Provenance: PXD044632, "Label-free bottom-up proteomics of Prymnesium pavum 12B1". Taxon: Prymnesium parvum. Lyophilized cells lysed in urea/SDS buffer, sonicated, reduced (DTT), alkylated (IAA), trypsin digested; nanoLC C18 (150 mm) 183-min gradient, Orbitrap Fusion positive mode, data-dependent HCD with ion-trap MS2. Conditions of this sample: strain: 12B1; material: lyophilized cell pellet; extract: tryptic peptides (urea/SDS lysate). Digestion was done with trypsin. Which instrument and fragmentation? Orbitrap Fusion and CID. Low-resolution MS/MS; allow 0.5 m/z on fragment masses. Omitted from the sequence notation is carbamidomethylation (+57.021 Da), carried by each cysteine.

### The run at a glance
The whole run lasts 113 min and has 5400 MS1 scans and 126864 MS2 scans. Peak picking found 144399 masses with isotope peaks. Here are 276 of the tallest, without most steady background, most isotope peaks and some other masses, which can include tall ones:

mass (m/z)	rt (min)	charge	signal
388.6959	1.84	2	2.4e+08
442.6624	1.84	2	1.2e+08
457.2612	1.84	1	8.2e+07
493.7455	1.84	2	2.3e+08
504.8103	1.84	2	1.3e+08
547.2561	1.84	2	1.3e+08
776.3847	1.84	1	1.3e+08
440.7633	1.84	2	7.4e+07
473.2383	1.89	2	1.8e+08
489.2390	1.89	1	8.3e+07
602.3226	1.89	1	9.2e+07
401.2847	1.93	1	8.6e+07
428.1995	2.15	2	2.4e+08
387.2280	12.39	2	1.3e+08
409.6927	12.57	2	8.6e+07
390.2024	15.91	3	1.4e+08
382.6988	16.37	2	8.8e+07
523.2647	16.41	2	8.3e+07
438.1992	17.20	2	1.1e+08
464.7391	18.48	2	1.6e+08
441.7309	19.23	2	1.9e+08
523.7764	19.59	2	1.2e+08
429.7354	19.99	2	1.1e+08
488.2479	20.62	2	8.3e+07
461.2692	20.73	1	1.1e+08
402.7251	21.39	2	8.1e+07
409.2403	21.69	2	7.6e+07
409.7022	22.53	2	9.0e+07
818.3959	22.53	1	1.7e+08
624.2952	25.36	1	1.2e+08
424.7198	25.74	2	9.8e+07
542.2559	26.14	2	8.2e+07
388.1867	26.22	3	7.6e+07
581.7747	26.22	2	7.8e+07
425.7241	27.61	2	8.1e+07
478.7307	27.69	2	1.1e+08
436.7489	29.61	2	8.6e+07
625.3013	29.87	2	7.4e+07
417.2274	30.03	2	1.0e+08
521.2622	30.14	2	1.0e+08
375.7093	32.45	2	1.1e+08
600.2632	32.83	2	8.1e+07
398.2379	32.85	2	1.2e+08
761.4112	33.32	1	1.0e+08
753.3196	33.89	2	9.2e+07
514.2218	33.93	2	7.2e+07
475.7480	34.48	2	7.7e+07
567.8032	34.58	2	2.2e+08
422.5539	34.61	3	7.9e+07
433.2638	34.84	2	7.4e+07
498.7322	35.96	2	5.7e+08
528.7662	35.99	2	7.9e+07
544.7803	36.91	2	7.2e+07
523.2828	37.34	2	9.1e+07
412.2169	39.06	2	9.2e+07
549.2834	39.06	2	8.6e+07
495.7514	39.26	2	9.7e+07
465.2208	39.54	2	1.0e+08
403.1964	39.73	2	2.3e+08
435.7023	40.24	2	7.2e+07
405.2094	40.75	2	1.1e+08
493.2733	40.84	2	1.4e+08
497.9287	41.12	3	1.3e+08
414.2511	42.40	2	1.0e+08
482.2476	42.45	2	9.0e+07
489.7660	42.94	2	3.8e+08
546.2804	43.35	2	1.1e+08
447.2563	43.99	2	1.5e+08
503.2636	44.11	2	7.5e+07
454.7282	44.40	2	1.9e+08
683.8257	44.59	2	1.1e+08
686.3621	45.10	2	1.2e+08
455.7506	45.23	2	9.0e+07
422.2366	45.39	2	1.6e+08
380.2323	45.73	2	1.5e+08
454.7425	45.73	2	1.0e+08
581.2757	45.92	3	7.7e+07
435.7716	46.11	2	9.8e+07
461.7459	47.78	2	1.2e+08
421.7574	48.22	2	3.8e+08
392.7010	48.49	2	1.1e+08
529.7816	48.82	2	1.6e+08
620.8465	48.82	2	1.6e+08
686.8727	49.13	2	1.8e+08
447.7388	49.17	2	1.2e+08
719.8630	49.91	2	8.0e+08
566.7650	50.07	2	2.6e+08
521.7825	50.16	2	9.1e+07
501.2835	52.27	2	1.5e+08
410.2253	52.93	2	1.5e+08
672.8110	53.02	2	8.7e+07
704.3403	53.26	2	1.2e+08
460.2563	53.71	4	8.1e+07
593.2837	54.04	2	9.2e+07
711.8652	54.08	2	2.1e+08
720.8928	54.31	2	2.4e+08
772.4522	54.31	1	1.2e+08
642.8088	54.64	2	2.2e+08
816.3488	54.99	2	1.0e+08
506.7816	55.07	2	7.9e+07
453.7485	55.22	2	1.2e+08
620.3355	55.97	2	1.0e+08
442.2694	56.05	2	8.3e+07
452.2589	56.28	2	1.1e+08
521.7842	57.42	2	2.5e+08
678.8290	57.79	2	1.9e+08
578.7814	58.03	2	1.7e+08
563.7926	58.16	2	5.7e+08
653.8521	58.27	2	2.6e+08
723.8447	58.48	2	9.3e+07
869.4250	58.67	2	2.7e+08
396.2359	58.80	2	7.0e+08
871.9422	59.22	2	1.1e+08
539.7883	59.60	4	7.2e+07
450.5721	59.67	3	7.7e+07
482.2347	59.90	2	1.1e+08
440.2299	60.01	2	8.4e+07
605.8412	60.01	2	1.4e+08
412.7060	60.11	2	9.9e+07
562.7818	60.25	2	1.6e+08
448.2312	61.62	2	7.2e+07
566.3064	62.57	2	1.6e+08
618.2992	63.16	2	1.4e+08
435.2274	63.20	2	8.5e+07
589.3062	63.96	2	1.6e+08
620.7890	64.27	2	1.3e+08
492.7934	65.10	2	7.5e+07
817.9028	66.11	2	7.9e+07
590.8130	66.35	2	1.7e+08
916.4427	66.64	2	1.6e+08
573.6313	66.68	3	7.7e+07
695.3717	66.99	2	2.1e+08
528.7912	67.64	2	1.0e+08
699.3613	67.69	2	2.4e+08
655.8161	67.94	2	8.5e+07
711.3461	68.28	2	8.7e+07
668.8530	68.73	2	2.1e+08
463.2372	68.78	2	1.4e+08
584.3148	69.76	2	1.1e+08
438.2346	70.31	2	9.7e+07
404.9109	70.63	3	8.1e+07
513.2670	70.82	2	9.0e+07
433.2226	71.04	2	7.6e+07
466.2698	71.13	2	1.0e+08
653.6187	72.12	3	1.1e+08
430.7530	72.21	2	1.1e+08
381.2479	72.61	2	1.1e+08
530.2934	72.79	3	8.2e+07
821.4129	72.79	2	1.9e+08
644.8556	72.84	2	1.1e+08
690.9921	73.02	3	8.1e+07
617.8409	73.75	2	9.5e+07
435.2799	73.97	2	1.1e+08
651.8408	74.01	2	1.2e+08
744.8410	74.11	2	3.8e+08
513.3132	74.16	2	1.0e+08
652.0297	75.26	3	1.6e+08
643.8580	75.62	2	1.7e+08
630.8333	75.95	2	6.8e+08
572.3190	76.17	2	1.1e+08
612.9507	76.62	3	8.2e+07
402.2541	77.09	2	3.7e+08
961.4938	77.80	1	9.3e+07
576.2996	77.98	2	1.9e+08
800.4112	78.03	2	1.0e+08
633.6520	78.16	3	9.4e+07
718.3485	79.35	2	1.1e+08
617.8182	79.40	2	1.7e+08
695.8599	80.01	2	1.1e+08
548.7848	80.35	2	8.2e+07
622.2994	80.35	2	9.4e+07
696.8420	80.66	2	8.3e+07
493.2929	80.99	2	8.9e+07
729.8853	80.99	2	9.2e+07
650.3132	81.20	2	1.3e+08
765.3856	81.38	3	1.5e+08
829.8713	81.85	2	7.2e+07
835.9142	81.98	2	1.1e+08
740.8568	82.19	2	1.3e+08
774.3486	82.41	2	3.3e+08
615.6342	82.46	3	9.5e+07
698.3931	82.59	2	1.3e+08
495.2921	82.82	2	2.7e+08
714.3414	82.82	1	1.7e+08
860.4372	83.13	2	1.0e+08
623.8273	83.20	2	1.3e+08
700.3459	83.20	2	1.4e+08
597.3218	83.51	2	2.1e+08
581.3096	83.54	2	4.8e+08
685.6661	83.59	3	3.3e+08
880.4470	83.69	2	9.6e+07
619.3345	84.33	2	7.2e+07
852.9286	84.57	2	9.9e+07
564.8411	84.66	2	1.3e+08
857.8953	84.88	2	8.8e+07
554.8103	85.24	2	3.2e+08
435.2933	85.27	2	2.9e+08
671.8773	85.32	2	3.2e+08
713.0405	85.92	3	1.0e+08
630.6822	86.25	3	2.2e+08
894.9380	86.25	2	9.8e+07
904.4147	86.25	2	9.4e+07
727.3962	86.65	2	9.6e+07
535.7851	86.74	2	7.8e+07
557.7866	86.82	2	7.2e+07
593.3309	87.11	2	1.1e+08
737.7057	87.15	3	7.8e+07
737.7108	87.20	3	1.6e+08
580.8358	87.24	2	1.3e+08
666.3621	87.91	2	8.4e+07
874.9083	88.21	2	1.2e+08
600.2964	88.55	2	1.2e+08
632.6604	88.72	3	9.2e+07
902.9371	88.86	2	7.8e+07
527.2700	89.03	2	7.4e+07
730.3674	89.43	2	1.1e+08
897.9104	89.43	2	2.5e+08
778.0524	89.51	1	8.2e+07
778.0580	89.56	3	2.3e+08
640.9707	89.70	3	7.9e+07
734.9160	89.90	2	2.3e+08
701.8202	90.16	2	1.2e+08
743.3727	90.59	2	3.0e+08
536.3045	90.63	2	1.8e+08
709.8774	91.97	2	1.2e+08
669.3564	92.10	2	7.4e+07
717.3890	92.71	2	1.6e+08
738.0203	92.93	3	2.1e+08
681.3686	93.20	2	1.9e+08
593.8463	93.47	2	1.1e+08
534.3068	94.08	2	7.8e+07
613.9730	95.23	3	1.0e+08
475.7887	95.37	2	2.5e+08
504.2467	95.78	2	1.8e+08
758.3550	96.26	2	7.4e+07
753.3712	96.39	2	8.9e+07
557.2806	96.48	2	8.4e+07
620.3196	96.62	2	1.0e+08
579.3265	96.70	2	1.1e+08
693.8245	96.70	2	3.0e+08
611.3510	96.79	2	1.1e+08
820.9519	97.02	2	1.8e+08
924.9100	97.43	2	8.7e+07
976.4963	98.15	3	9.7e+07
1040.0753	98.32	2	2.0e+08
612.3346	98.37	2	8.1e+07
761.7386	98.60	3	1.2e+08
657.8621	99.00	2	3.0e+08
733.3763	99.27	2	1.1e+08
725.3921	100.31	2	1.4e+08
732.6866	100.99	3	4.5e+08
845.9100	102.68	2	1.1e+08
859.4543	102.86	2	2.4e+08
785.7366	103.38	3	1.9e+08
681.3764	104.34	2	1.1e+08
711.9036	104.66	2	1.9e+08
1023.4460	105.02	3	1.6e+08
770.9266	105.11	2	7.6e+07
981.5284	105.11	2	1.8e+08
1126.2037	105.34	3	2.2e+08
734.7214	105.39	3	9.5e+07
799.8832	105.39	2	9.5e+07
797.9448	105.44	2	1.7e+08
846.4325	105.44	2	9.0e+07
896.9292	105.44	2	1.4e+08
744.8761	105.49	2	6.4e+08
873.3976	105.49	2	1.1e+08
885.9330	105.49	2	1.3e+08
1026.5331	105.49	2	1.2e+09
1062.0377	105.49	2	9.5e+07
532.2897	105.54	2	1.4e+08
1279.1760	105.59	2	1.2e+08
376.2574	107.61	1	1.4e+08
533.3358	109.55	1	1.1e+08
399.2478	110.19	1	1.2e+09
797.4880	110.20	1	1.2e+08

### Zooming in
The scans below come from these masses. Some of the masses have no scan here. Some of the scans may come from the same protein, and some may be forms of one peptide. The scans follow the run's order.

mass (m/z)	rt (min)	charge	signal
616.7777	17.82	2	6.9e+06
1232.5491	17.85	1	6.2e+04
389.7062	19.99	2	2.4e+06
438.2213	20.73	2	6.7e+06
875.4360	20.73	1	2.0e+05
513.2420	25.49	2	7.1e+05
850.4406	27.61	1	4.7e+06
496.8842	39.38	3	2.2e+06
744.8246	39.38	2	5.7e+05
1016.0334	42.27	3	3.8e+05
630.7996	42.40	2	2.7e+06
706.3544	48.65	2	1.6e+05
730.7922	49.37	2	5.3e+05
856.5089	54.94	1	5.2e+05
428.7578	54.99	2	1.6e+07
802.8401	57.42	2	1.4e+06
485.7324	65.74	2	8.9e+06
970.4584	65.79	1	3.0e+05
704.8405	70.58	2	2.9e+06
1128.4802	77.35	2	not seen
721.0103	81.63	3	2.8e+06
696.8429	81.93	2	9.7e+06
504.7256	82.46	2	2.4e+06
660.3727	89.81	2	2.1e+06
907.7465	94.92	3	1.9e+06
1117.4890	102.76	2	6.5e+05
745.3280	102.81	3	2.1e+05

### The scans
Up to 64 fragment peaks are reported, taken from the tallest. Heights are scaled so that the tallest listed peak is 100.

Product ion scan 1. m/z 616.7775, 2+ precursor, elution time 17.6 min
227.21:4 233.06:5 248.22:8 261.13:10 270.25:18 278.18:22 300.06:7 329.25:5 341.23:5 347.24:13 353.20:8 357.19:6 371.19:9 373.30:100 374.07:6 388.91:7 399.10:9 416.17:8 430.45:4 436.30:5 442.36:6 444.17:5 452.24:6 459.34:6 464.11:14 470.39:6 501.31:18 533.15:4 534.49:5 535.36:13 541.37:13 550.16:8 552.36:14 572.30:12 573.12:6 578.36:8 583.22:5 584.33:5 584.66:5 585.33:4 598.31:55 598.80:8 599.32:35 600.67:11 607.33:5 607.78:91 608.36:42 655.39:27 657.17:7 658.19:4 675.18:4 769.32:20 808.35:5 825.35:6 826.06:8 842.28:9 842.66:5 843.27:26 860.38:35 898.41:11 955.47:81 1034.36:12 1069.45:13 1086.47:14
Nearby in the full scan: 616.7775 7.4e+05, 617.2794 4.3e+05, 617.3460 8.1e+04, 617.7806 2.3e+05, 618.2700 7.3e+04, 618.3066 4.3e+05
Leading candidate: YNGENGGPAPEK
Chance of being right: 0.99
Protein: phosphoglucomutase (alpha-D-glucose-1,6-bisphosphate-dependent) (AB1Y20_004914, A0AB34J0L0)
Ion assignments: y3 +PEK 373.30, y4 +A 444.17, y5 +P 541.37, y6 +G 598.31, y7 +G 655.39, y8 +N 769.32, y9 +E 898.41, y10 +G 955.47, y11++ +N 535.36, b2 +YN 278.18, b4 +GE 464.11, b5 +N 578.36, b9 860.38, b11 +PE 1086.47, b2-NH3 261.13, b7-NH3 675.18, b9-H2O 842.28, b9-NH3 843.27, a4 436.30, a5 550.16, y11 or b11-NH3 1069.45, parent-H2O++ 607.78

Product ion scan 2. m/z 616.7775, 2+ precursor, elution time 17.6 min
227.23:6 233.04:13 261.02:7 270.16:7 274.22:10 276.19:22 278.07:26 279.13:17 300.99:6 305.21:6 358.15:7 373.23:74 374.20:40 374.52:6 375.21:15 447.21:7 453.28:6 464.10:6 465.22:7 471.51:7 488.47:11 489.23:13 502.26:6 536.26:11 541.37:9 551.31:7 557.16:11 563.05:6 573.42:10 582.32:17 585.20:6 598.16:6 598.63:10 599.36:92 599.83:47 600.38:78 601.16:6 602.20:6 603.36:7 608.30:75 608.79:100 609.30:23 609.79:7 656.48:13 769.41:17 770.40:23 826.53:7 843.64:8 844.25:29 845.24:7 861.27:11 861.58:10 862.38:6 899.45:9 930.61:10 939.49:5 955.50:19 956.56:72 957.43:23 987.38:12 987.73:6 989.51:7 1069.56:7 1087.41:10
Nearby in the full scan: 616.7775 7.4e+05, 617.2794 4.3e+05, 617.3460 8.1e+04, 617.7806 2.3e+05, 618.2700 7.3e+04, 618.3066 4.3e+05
Same precursor as scan 1 and at about the same time. Recurring here: that scan's b2, b4, y3, y5, y8 and y10.
Leading candidate: YNGENGGPAPEK
Chance of being right: 0.99
Protein: phosphoglucomutase (alpha-D-glucose-1,6-bisphosphate-dependent) (AB1Y20_004914, A0AB34J0L0)
Ion assignments: y2 +EK 276.19, y3 +P 373.23, y5 +PA 541.37, y8 +NGG 769.41, y10 +GE 955.50, b2 +YN 278.07, b4 +GE 464.10, b10 957.43, b2-NH3 261.02, b4-NH3 447.21, b10-H2O 939.49

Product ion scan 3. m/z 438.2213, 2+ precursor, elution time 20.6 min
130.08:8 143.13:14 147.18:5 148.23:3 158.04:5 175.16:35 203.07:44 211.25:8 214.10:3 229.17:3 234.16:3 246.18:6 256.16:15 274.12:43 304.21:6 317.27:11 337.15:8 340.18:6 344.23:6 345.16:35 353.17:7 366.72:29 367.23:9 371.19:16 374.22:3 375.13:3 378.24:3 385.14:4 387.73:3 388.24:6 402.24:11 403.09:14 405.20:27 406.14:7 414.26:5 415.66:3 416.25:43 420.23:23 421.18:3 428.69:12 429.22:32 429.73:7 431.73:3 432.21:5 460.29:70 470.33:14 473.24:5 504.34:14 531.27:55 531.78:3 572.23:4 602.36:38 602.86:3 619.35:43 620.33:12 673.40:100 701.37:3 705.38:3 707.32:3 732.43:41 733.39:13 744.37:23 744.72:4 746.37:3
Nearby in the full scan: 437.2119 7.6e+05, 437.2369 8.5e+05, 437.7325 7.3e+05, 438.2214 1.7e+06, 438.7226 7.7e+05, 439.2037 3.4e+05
Leading candidate: MAAAAGVER
Chance of being right: 0.99
Protein: phosphoglucomutase (alpha-D-glucose-1,6-bisphosphate-dependent) (AB1Y20_004914, A0AB34J0L0)
Ion assignments: y1 +R 175.16, y2 +E 304.21, y3 +V 403.09, y4 +G 460.29, y5 +A 531.27, y6 +A 602.36, y7 +A 673.40, y7++ 337.15, y8 +A 744.37, b2 +MA 203.07, b3 +A 274.12, b4 +A 345.16, b5 +A 416.25, b6 +G 473.24, b7 +V 572.23, b8 +E 701.37, b3-H2O 256.16, a3 246.18, a5 388.24, parent-H2O++ 429.22

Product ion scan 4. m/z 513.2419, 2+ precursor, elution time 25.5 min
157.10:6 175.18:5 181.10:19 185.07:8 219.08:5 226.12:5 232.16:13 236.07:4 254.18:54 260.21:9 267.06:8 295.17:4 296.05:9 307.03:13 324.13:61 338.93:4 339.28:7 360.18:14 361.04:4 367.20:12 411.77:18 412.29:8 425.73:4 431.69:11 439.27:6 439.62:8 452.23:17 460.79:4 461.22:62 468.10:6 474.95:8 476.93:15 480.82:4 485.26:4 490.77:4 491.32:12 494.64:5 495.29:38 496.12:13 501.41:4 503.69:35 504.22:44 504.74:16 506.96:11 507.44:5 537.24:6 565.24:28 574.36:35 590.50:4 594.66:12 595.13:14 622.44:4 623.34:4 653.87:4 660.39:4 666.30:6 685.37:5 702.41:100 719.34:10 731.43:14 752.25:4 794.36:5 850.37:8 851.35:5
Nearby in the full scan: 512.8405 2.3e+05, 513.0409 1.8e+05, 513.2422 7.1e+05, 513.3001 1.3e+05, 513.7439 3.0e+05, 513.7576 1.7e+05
Leading candidate: YCQITQGR
Chance of being right: 0.99
Protein: Coenzyme Q-binding protein COQ10 START domain-containing protein (AB1Y20_002968, A0AB34JAU7)
Ion assignments: y1 +R 175.18, y2 +G 232.16, y3 +Q 360.18, y4 +T 461.22, y5 +I 574.36, y6 +Q 702.41, y7++ +C 431.69, b2 +YC 324.13, b3 +Q 452.23, b4 +I 565.24, b5 +T 666.30, b6 +Q 794.36, b7 +G 851.35, y1-H2O 157.10, y6-NH3 685.37, a2 296.05, a4 537.24, parent-H2O++ 504.22, y3 iso1 361.04

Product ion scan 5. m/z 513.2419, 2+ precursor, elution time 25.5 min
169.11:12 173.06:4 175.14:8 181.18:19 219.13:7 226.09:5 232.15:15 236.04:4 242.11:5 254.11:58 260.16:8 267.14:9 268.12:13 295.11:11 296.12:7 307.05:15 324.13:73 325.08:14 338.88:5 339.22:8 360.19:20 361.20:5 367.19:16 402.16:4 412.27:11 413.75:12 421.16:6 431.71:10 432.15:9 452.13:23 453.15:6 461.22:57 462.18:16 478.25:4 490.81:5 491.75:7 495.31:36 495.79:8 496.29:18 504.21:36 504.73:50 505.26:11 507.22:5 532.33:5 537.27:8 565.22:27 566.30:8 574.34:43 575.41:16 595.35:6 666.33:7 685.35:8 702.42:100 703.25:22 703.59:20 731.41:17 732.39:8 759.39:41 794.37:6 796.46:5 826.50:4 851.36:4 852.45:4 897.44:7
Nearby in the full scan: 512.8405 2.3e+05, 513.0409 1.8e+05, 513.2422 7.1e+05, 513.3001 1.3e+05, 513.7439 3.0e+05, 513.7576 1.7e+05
The same precursor as scan 4 and at about the same time. Recurring here: scan 4's b7, y1, y2, y3, y4, y5, y6 and y7++.
Leading candidate: YCQITQGR
Chance of being right: 0.99
Protein: Coenzyme Q-binding protein COQ10 START domain-containing protein (AB1Y20_002968, A0AB34JAU7)
Ion assignments: y1 +R 175.14, y2 +G 232.15, y3 +Q 360.19, y4 +T 461.22, y5 +I 574.34, y6 +Q 702.42, y7++ +C 431.71, b2 +YC 324.13, b3 +Q 452.13, b4 +I 565.22, b5 +T 666.33, b6 +Q 794.37, b7 +G 851.36, y6-NH3 685.35, a4 537.27, parent-H2O++ 504.73, y3 iso1 361.20, b3 iso1 453.15, y4 iso1 462.18, b4 iso1 566.30, y5 iso1 575.41, y6 iso1 703.25

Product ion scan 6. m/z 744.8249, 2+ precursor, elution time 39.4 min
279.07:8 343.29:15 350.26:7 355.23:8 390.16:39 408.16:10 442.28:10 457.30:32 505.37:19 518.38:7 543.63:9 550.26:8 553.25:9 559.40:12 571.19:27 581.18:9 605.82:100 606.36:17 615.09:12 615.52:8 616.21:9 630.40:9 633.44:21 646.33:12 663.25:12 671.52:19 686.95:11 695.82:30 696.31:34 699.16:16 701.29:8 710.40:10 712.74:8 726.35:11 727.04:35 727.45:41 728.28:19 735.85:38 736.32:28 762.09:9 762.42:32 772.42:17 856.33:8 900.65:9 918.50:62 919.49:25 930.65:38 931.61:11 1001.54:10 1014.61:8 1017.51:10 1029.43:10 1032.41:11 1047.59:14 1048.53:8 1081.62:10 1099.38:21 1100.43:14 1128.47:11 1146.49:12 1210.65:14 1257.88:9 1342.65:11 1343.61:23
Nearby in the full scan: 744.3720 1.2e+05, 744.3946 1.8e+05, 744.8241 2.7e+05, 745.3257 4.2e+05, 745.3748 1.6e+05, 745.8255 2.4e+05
Leading candidate: YDYEGVEKDGADK
Chance of being right: 0.99
Protein: phosphoglucomutase (alpha-D-glucose-1,6-bisphosphate-dependent) (AB1Y20_004914, A0AB34J0L0)
Ion assignments: y4 390.16, y5 +D 505.37, y6 +K 633.44, y7 +E 762.42, y9 +GV 918.50, y10 +E 1047.59, y11 +Y 1210.65, y11++ 605.82, b2 +YD 279.07, b3 +Y 442.28, b4 +E 571.19, b6 +GV 727.45, b7 +E 856.33, b9 +KD 1099.38, b12 +GAD 1342.65, y6-H2O 615.52, b4-H2O 553.25, b9-H2O 1081.62, parent-H2O++ 735.85, b6 iso1 728.28, y9 iso1 919.49, y10 iso1 1048.53, b9 iso1 1100.43

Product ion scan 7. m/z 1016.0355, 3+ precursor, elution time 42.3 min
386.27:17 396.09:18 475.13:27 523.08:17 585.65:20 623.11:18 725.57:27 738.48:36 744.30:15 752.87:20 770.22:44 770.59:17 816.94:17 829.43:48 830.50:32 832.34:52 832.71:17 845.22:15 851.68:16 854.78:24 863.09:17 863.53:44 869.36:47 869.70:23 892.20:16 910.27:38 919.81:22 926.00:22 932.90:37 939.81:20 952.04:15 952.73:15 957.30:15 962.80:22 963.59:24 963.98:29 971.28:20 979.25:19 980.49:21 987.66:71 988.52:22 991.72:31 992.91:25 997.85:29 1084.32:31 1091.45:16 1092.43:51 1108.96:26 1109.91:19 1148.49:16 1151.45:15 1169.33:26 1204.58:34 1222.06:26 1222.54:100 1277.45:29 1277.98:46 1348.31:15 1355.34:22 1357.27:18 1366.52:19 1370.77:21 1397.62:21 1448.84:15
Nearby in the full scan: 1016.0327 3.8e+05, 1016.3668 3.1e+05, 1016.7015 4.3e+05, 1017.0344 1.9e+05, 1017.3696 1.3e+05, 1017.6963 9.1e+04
Leading candidate: GEQCQPYPECSTTCDECDPSCSNHK
Chance of being right: 0.90
Protein: Sulfite exporter TauE/SafE (AB1Y20_001462, A0AB34KC38)
Ion assignments: y7 829.43, y11 1348.31, y16++ 979.25, y18++ +PE 1092.43, y20++ +PY 1222.54, y22++ +CQ 1366.52, b4 475.13, b7 +QPY 863.53, b13++ 770.22, y7 iso1 830.50

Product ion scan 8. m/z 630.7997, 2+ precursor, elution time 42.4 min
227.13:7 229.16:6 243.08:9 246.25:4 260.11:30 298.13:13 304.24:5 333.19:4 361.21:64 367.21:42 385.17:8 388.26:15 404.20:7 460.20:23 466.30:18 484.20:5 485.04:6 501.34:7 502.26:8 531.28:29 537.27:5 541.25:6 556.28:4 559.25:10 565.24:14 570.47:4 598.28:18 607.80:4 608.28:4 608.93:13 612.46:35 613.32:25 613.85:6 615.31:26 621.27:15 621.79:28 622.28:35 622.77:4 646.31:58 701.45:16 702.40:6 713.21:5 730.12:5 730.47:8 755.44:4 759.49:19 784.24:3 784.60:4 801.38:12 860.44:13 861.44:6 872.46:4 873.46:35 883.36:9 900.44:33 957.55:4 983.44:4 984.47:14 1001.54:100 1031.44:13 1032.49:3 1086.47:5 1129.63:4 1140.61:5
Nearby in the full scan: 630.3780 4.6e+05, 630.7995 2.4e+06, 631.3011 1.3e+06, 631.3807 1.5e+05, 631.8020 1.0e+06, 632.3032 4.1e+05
Leading candidate: MQQNLDAVGER
Chance of being right: 0.99
Protein: NADP-dependent oxidoreductase domain-containing protein (AB1Y20_005568, A0AB34J6F2)
Ion assignments: y2 +ER 304.24, y3 +G 361.21, y4 +V 460.20, y5 +A 531.28, y6 +D 646.31, y7 +L 759.49, y8 +N 873.46, y9 +Q 1001.54, y9++ 501.34, y10 +Q 1129.63, y10++ 565.24, b2 +MQ 260.11, b3 +Q 388.26, b4 +N 502.26, b5 +L 615.31, b6 +D 730.47, b7 +A 801.38, b8 +V 900.44, b9 +G 957.55, b10 +E 1086.47, y9-H2O 983.44, y9-NH3 984.47, b2-NH3 243.08, b4-H2O 484.20, b5-NH3 598.28, b6-NH3 713.21, b8-NH3 883.36, a8 872.46, parent-H2O++ 622.28

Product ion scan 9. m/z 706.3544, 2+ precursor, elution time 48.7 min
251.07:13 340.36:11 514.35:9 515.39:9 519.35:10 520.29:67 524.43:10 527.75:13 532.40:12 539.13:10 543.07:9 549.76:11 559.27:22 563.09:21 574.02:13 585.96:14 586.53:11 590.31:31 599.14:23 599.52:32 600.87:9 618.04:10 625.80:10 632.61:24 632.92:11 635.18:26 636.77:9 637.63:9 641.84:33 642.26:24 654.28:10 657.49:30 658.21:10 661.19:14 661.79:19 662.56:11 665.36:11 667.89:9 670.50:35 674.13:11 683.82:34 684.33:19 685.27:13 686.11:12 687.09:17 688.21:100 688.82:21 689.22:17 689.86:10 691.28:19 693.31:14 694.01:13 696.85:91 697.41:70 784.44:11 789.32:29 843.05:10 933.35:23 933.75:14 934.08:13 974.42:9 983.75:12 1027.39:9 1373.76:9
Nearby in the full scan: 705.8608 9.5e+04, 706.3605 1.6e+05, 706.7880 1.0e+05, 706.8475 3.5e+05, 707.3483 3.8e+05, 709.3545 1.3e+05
Leading candidate: no reliable match

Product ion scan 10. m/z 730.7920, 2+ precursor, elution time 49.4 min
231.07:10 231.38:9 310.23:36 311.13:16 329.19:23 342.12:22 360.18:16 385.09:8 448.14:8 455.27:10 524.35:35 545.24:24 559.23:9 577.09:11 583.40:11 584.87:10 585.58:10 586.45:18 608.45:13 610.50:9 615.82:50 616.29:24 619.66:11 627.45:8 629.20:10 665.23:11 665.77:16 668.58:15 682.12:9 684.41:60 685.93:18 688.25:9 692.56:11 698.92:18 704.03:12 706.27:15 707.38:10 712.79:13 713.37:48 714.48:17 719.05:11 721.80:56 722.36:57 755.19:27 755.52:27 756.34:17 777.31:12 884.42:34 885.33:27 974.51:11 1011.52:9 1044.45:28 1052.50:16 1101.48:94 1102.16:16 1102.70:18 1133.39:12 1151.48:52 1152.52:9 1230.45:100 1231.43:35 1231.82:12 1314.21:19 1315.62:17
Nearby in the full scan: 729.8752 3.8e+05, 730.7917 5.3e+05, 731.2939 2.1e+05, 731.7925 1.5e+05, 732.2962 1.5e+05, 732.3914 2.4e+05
Leading candidate: MVEGCEACDVYK
Chance of being right: 0.99
Protein: Coenzyme Q-binding protein COQ10 START domain-containing protein (AB1Y20_002968, A0AB34JAU7)
Ion assignments: y2 +YK 310.23, y4 +DV 524.35, y5 +C 684.41, y6 +A 755.52, y7 +E 884.42, y8 +C 1044.45, y9 +G 1101.48, y10 +E 1230.45, y10++ 615.82, b2 +MV 231.07, b3 +E 360.18, b6 +GCE 706.27, b7 +A 777.31, b9 +CD 1052.50, b10 +V 1151.48, b3-H2O 342.12, b5-H2O 559.23, b6-H2O 688.25, b10-H2O 1133.39, parent-H2O++ 721.80, b10 iso1 1152.52, y10 iso1 1231.43

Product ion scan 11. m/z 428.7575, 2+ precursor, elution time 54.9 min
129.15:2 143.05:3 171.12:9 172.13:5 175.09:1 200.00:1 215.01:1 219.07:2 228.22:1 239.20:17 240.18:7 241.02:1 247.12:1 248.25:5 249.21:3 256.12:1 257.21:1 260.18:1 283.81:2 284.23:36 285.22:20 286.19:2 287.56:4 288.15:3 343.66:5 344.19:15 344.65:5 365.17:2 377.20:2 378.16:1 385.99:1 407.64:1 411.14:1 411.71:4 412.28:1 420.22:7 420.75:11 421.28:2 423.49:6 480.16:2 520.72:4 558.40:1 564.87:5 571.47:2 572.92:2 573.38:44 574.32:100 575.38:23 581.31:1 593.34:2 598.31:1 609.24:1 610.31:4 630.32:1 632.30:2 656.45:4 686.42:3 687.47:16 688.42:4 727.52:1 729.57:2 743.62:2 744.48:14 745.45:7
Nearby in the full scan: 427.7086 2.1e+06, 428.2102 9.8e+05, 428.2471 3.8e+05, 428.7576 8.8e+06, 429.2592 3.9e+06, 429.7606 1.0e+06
Leading candidate: LGLPVETK
Chance of being right: 0.98
Protein: phosphoglucomutase (alpha-D-glucose-1,6-bisphosphate-dependent) (AB1Y20_004914, A0AB34J0L0)
Ion assignments: y2 +TK 248.25, y5 +PVE 573.38, y6 +L 686.42, y6++ 344.19, y7 +G 743.62, b2 +LG 171.12, b3 +L 284.23, a2 143.05

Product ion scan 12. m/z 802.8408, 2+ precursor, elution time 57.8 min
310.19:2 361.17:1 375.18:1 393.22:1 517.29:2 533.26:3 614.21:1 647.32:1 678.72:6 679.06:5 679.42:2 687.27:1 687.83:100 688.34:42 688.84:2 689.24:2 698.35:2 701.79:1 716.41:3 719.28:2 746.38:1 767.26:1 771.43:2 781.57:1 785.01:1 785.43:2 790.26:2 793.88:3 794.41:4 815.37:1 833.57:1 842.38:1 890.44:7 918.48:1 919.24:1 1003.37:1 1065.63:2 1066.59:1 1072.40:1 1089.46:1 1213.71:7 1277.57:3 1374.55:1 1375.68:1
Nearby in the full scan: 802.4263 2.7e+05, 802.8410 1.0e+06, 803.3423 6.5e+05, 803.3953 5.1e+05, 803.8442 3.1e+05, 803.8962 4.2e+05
Leading candidate: TEPPDFGAAADGDADR
Chance of being right: 0.99
Protein: phosphoglucomutase (alpha-D-glucose-1,6-bisphosphate-dependent) (AB1Y20_004914, A0AB34J0L0)
Ion assignments: y5 533.26, y8 +AAD 790.26, y13 1277.57, y14++ +P 687.83, y14-H2O++ 678.72, a7 716.41, parent-H2O++ 793.88

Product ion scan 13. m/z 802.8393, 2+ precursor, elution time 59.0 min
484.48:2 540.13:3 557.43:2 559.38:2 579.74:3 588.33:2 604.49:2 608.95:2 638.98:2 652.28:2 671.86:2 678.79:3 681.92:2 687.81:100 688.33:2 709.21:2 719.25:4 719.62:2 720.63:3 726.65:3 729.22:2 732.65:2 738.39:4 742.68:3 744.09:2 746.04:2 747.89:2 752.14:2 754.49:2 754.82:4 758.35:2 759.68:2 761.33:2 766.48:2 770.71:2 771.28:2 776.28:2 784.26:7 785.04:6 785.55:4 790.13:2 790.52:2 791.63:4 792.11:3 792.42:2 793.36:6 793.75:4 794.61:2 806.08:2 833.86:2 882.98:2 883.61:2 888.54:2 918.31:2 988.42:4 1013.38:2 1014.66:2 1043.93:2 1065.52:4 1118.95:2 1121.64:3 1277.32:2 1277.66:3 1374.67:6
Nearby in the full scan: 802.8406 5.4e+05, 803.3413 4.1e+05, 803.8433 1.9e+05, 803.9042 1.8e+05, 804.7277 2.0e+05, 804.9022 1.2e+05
Leading candidate: TEPPDFGAAADGDADR
Chance of being right: 0.99
Protein: phosphoglucomutase (alpha-D-glucose-1,6-bisphosphate-dependent) (AB1Y20_004914, A0AB34J0L0)
Ion assignments: y7 719.25, y10 +GAA 918.31, y11 +F 1065.52, y13 +PD 1277.66, y14 +P 1374.67, y14++ 687.81, b5 540.13

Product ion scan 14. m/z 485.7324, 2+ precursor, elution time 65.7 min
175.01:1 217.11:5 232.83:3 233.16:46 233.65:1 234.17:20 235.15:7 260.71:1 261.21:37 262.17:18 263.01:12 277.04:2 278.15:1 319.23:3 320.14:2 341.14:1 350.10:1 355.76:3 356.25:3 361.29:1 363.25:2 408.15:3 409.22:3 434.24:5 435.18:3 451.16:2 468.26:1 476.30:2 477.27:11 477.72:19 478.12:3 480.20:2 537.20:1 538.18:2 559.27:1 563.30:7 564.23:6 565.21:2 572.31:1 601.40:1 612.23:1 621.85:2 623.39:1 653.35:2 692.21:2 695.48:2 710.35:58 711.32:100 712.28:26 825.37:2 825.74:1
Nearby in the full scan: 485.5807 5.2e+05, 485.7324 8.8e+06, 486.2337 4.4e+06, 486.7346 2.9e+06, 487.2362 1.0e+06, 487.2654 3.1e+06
Leading candidate: FIFEDGSR
Chance of being right: 0.99
Protein: phosphoglucomutase (alpha-D-glucose-1,6-bisphosphate-dependent) (AB1Y20_004914, A0AB34J0L0)
Ion assignments: y2 +SR 262.17, y3 +G 319.23, y4 +D 434.24, y5 +E 563.30, y6 +F 710.35, y6++ 355.76, b2 +FI 261.21, b3 +F 408.15, a2 233.16, parent-NH3++ 477.72

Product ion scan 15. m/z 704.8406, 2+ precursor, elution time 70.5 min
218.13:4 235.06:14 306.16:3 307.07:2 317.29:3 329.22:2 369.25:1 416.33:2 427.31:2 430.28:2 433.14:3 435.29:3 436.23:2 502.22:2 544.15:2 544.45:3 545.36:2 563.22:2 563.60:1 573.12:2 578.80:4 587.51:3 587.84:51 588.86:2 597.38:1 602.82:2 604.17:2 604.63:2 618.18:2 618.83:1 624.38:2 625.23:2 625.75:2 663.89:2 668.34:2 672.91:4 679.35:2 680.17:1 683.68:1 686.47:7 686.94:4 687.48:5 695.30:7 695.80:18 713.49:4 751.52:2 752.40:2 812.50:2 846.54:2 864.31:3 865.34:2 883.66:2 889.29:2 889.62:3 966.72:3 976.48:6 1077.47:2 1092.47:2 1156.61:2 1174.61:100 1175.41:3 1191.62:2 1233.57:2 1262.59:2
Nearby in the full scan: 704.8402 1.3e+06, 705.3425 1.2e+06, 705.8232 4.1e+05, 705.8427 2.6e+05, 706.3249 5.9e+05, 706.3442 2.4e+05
Leading candidate: SM(+15.99)PTSCALDLVAK
Chance of being right: 0.99
Protein: phosphoglucomutase (alpha-D-glucose-1,6-bisphosphate-dependent) (AB1Y20_004914, A0AB34J0L0)
Ion assignments: y2 +AK 218.13, y3 +V 317.29, y4 +L 430.28, y9 976.48, y11 +PT 1174.61, y11++ 587.84, b2 +SM(+15.99) 235.06, b4 +PT 433.14, b8 864.31, b10 +DL 1092.47, b11 +V 1191.62, b12 +A 1262.59, y11-H2O 1156.61, y11-H2O++ 578.80, parent-H2O++ 695.80, b8 iso1 865.34

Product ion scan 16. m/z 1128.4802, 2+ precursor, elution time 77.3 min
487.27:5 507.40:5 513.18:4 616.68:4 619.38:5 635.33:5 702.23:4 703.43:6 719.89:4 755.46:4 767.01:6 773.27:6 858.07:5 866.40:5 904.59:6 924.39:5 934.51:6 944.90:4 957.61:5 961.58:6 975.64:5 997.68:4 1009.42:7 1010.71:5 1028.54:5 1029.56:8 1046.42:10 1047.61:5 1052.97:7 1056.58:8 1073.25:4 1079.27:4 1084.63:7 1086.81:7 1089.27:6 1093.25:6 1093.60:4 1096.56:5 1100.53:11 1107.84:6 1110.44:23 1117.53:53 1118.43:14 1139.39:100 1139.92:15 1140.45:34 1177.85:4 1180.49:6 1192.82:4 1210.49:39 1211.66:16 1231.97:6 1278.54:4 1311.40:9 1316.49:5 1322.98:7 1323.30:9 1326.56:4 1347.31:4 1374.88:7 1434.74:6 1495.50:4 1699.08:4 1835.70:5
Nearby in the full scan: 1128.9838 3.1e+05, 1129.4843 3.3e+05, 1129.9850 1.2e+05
Leading candidate: AVGVCACSQLAPGCGWCSSTK
Chance of being right: 0.90
Protein: Sulfite exporter TauE/SafE (AB1Y20_001462, A0AB34KC38)
Ion assignments: y10 1139.39, y11 +A 1210.49, b5 487.27, b10 1046.42, b11 +A 1117.53, b10-H2O 1028.54, b10-NH3 1029.56, b11-NH3 1100.53, b10 iso1 1047.61, b11 iso1 1118.43, y11 iso1 1211.66

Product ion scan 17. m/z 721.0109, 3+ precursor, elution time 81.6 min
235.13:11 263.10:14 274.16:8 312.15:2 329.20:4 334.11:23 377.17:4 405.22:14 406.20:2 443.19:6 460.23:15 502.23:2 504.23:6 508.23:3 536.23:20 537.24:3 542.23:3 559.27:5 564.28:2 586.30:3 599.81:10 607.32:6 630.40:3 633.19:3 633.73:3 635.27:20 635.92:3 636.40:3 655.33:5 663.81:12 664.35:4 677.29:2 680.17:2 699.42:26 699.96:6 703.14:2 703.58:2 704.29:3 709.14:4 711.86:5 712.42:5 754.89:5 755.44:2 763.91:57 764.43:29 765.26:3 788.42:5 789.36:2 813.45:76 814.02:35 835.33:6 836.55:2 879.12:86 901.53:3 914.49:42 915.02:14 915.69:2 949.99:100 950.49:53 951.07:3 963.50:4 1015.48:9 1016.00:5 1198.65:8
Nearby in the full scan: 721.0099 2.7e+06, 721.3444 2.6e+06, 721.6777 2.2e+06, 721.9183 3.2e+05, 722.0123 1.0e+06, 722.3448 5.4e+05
Leading candidate: MMAAMVEAQPSLIGTTHGGMK
Chance of being right: 0.99
Protein: phosphoglucomutase (alpha-D-glucose-1,6-bisphosphate-dependent) (AB1Y20_004914, A0AB34J0L0)
Ion assignments: y6 630.40, y8 +GT 788.42, y9 +I 901.53, y12 +PSL 1198.65, y12++ 599.81, y13++ +Q 663.81, y14++ +A 699.42, y15++ +E 763.91, y16++ +V 813.45, y17++ +M 879.12, y19++ +AA 949.99, y20++ +M 1015.48, b2 +MM 263.10, b3 +A 334.11, b4 +A 405.22, b5 +M 536.23, b6 +V 635.27, b8 +EA 835.33, b9 +Q 963.50, y15-H2O++ 754.89, a2 235.13, a4 377.17, a6 607.32, b4 iso1 406.20, b5 iso1 537.24, y8 iso1 789.36

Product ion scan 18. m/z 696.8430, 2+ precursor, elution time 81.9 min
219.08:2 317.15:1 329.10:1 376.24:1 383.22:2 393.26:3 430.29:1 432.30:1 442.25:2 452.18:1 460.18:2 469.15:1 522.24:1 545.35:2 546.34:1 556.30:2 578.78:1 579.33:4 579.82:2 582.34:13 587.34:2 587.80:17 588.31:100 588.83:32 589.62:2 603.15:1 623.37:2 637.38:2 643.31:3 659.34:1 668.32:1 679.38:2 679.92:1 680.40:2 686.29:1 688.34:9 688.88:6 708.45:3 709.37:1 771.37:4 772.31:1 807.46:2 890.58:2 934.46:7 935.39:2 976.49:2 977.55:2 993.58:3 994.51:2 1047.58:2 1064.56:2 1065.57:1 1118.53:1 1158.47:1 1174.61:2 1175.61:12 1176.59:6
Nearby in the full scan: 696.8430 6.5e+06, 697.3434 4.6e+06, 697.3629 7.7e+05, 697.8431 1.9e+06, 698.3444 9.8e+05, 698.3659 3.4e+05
Leading candidate: SMPTSCALDLVAK
Chance of being right: 0.90
Protein: phosphoglucomutase (alpha-D-glucose-1,6-bisphosphate-dependent) (AB1Y20_004914, A0AB34J0L0)
Ion assignments: y11++ 588.31, b11 1175.61, b11 iso1 1176.59

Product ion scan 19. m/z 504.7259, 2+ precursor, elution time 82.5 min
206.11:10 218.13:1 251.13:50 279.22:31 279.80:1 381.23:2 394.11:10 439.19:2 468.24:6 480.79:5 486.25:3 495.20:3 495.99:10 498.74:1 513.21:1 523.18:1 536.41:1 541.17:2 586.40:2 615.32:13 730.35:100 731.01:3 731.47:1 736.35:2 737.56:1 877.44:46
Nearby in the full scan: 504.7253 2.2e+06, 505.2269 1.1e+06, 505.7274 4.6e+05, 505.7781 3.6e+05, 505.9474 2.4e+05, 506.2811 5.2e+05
Leading candidate: MFDFSYAK
Chance of being right: 0.99
Protein: NADP-dependent oxidoreductase domain-containing protein (AB1Y20_005568, A0AB34J6F2)
Ion assignments: y2 +AK 218.13, y3 +Y 381.23, y4 +S 468.24, y5 +F 615.32, y6 +D 730.35, y7 +F 877.44, b2 +MF 279.22, b3 +D 394.11, b4-H2O 523.18, a2 251.13, parent-H2O++ 495.99

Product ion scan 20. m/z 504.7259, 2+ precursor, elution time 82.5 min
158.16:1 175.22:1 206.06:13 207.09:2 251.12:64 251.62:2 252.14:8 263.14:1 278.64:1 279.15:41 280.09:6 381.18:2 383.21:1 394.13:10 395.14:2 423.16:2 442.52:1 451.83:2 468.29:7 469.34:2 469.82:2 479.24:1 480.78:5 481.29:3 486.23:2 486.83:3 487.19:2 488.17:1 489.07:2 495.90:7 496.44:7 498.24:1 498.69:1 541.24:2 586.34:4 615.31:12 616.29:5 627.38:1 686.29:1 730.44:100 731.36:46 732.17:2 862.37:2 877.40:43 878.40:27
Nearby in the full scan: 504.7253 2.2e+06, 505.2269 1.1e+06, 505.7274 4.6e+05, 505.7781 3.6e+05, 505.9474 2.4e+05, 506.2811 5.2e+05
The same precursor as scan 19 and at about the same time. The peaks in common include that scan's b2, b3, y4, y5, y6 and y7.
Leading candidate: MFDFSYAK
Chance of being right: 0.99
Protein: NADP-dependent oxidoreductase domain-containing protein (AB1Y20_005568, A0AB34J6F2)
Ion assignments: y4 468.29, y5 +F 615.31, y6 +D 730.44, y7 +F 877.40, b2 +MF 279.15, b3 +D 394.13, b4 +F 541.24, b7 +SYA 862.37, a2 251.12, parent-H2O++ 495.90, b3 iso1 395.14, y4 iso1 469.34, y5 iso1 616.29, y6 iso1 731.36, y7 iso1 878.40

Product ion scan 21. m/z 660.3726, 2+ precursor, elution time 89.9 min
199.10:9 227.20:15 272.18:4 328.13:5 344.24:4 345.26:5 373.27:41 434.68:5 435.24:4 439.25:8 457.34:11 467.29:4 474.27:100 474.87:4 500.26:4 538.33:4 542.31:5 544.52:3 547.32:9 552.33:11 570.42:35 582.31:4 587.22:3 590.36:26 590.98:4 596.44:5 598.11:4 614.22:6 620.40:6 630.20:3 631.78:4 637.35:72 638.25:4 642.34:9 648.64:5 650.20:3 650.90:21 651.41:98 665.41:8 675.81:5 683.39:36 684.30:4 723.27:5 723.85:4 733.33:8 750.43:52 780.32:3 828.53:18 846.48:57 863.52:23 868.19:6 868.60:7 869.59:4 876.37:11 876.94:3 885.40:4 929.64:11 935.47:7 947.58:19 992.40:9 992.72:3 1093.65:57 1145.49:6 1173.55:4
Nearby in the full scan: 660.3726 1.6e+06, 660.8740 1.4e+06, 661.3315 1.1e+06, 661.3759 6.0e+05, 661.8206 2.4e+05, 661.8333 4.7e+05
Leading candidate: LLTELIYTPEK
Chance of being right: 0.99
Protein: NADP-dependent oxidoreductase domain-containing protein (AB1Y20_005568, A0AB34J6F2)
Ion assignments: y3 +PEK 373.27, y4 +T 474.27, y5 +Y 637.35, y6 +I 750.43, y7 +L 863.52, y8 +E 992.40, y9 +T 1093.65, y9++ 547.32, b2 +LL 227.20, b3 +T 328.13, b4 +E 457.34, b5 +L 570.42, b6 +I 683.39, b7 +Y 846.48, b8 +T 947.58, b10 +PE 1173.55, y5-NH3 620.40, y6-NH3 733.33, b4-H2O 439.25, b5-H2O 552.33, b6-H2O 665.41, b7-H2O 828.53, b8-H2O 929.64, a2 199.10, parent-H2O++ 651.41, y5 iso1 638.25, b6 iso1 684.30

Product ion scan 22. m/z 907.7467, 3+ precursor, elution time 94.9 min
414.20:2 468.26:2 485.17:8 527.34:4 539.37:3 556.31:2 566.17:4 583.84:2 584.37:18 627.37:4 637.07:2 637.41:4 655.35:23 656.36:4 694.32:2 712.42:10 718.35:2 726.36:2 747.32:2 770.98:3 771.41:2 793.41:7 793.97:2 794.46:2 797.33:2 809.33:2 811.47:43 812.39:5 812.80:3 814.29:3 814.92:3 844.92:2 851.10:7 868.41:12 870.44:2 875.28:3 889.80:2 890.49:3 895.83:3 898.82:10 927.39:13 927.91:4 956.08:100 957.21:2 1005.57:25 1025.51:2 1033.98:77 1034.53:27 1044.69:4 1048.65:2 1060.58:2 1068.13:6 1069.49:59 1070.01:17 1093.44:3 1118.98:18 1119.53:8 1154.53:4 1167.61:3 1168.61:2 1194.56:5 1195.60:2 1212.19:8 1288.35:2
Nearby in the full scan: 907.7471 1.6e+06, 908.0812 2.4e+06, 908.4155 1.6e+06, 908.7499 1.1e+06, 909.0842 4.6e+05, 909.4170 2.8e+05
Leading candidate: GIQDAVAGVGNDTWFAEDAEEDKQR
Chance of being right: 0.99
Protein: NADP-dependent oxidoreductase domain-containing protein (AB1Y20_005568, A0AB34J6F2)
Ion assignments: y9 1119.53, y14++ 870.44, y15++ +N 927.39, y16++ +G 956.08, y17++ +V 1005.57, y18++ +G 1033.98, y19++ +A 1069.49, y20++ +V 1118.98, y21++ +A 1154.53, y22++ +D 1212.19, b4 414.20, b5 +A 485.17, b6 +V 584.37, b7 +A 655.35, b8 +G 712.42, b9 +V 811.47, b10 +G 868.41, b5-NH3 468.26, b7-H2O 637.41, b7 iso1 656.36, b9 iso1 812.39

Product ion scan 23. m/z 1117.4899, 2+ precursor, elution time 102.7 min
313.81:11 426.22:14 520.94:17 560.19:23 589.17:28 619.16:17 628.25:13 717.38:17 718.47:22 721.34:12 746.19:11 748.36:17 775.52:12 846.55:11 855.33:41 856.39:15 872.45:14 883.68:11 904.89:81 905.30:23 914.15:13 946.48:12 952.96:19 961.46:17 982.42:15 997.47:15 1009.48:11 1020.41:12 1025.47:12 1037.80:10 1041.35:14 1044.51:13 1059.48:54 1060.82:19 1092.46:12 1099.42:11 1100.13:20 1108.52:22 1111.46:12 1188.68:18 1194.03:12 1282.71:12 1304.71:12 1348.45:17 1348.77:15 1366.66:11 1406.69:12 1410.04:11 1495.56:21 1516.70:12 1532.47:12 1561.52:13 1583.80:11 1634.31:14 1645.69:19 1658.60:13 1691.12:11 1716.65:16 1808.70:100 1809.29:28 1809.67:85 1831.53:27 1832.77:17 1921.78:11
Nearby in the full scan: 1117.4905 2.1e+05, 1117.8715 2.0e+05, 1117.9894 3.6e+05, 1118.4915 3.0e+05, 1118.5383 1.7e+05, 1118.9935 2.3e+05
Leading candidate: (+42.01)-AAGALPESFCEGFHEADEVR
Chance of being right: 0.99
Protein: NADP-dependent oxidoreductase domain-containing protein (AB1Y20_005568, A0AB34J6F2)
Ion assignments: y5 589.17, y6 +E 718.47, y7 +H 855.33, y9 +GF 1059.48, y10 +E 1188.68, y11 +C 1348.45, y12 +F 1495.56, y12++ 748.36, y15 +PES 1808.70, y15++ 904.89, y16 +L 1921.78, y16++ 961.46, y18++ +GA 1025.47, y19++ +A 1060.82, b5 426.22, b14 1516.70, b15 +E 1645.69, b16 +A 1716.65, b17 +D 1831.53, y9-H2O 1041.35, b8-H2O 721.34, parent-H2O++ 1108.52, y7 iso1 856.39

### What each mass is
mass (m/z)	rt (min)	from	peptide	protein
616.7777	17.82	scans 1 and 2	YNGENGGPAPEK	phosphoglucomutase (alpha-D-glucose-1,6-bisphosphate-dependent) (A0AB34J0L0)
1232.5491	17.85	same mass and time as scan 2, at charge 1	YNGENGGPAPEK	phosphoglucomutase (alpha-D-glucose-1,6-bisphosphate-dependent) (A0AB34J0L0)
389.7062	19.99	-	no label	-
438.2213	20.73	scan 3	MAAAAGVER	phosphoglucomutase (alpha-D-glucose-1,6-bisphosphate-dependent) (A0AB34J0L0)
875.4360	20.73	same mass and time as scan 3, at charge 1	MAAAAGVER	phosphoglucomutase (alpha-D-glucose-1,6-bisphosphate-dependent) (A0AB34J0L0)
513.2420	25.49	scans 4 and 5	YCQITQGR	Coenzyme Q-binding protein COQ10 START domain-containing protein (A0AB34JAU7)
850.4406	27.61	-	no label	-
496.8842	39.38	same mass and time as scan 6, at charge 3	YDYEGVEKDGADK	phosphoglucomutase (alpha-D-glucose-1,6-bisphosphate-dependent) (A0AB34J0L0)
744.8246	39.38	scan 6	YDYEGVEKDGADK	phosphoglucomutase (alpha-D-glucose-1,6-bisphosphate-dependent) (A0AB34J0L0)
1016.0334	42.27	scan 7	GEQCQPYPECSTTCDECDPSCSNHK	Sulfite exporter TauE/SafE (A0AB34KC38)
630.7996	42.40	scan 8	MQQNLDAVGER	NADP-dependent oxidoreductase domain-containing protein (A0AB34J6F2)
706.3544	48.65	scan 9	no label	-
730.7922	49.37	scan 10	MVEGCEACDVYK	Coenzyme Q-binding protein COQ10 START domain-containing protein (A0AB34JAU7)
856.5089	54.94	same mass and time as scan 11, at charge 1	LGLPVETK	phosphoglucomutase (alpha-D-glucose-1,6-bisphosphate-dependent) (A0AB34J0L0)
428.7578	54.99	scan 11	LGLPVETK	phosphoglucomutase (alpha-D-glucose-1,6-bisphosphate-dependent) (A0AB34J0L0)
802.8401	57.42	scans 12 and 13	TEPPDFGAAADGDADR	phosphoglucomutase (alpha-D-glucose-1,6-bisphosphate-dependent) (A0AB34J0L0)
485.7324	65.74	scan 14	FIFEDGSR	phosphoglucomutase (alpha-D-glucose-1,6-bisphosphate-dependent) (A0AB34J0L0)
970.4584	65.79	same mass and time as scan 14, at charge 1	FIFEDGSR	phosphoglucomutase (alpha-D-glucose-1,6-bisphosphate-dependent) (A0AB34J0L0)
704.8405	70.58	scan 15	SM(+15.99)PTSCALDLVAK	phosphoglucomutase (alpha-D-glucose-1,6-bisphosphate-dependent) (A0AB34J0L0)
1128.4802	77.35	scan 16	AVGVCACSQLAPGCGWCSSTK	Sulfite exporter TauE/SafE (A0AB34KC38)
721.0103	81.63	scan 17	MMAAMVEAQPSLIGTTHGGMK	phosphoglucomutase (alpha-D-glucose-1,6-bisphosphate-dependent) (A0AB34J0L0)
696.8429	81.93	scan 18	SMPTSCALDLVAK	phosphoglucomutase (alpha-D-glucose-1,6-bisphosphate-dependent) (A0AB34J0L0)
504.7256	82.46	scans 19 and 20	MFDFSYAK	NADP-dependent oxidoreductase domain-containing protein (A0AB34J6F2)
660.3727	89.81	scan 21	LLTELIYTPEK	NADP-dependent oxidoreductase domain-containing protein (A0AB34J6F2)
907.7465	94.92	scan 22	GIQDAVAGVGNDTWFAEDAEEDKQR	NADP-dependent oxidoreductase domain-containing protein (A0AB34J6F2)
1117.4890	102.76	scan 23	(+42.01)-AAGALPESFCEGFHEADEVR	NADP-dependent oxidoreductase domain-containing protein (A0AB34J6F2)
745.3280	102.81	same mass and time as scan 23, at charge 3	(+42.01)-AAGALPESFCEGFHEADEVR	NADP-dependent oxidoreductase domain-containing protein (A0AB34J6F2)

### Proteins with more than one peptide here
- Scans 1, 2, 3, 6, 11, 12, 13, 14, 15, 17 and 18: 8 peptides of phosphoglucomutase (alpha-D-glucose-1,6-bisphosphate-dependent) (AB1Y20_004914, A0AB34J0L0). These scans cover residues 89-97, 150-161, 304-327, 366-378, 477-510 and 535-542 of its 605 residues.
- Scans 4, 5 and 10: 2 peptides of Coenzyme Q-binding protein COQ10 START domain-containing protein (AB1Y20_002968, A0AB34JAU7). These scans cover residues 104-115 and 220-227 of its 283 residues.
- Scans 7 and 16: 2 peptides of Sulfite exporter TauE/SafE (AB1Y20_001462, A0AB34KC38). These scans cover residues 33-53 and 111-135 of its 571 residues.
- Scans 8, 19, 20, 21, 22 and 23: 5 peptides of NADP-dependent oxidoreductase domain-containing protein (AB1Y20_005568, A0AB34J6F2). These scans cover residues 2-21, 55-79, 138-145, 327-337 and 378-388 of its 391 residues.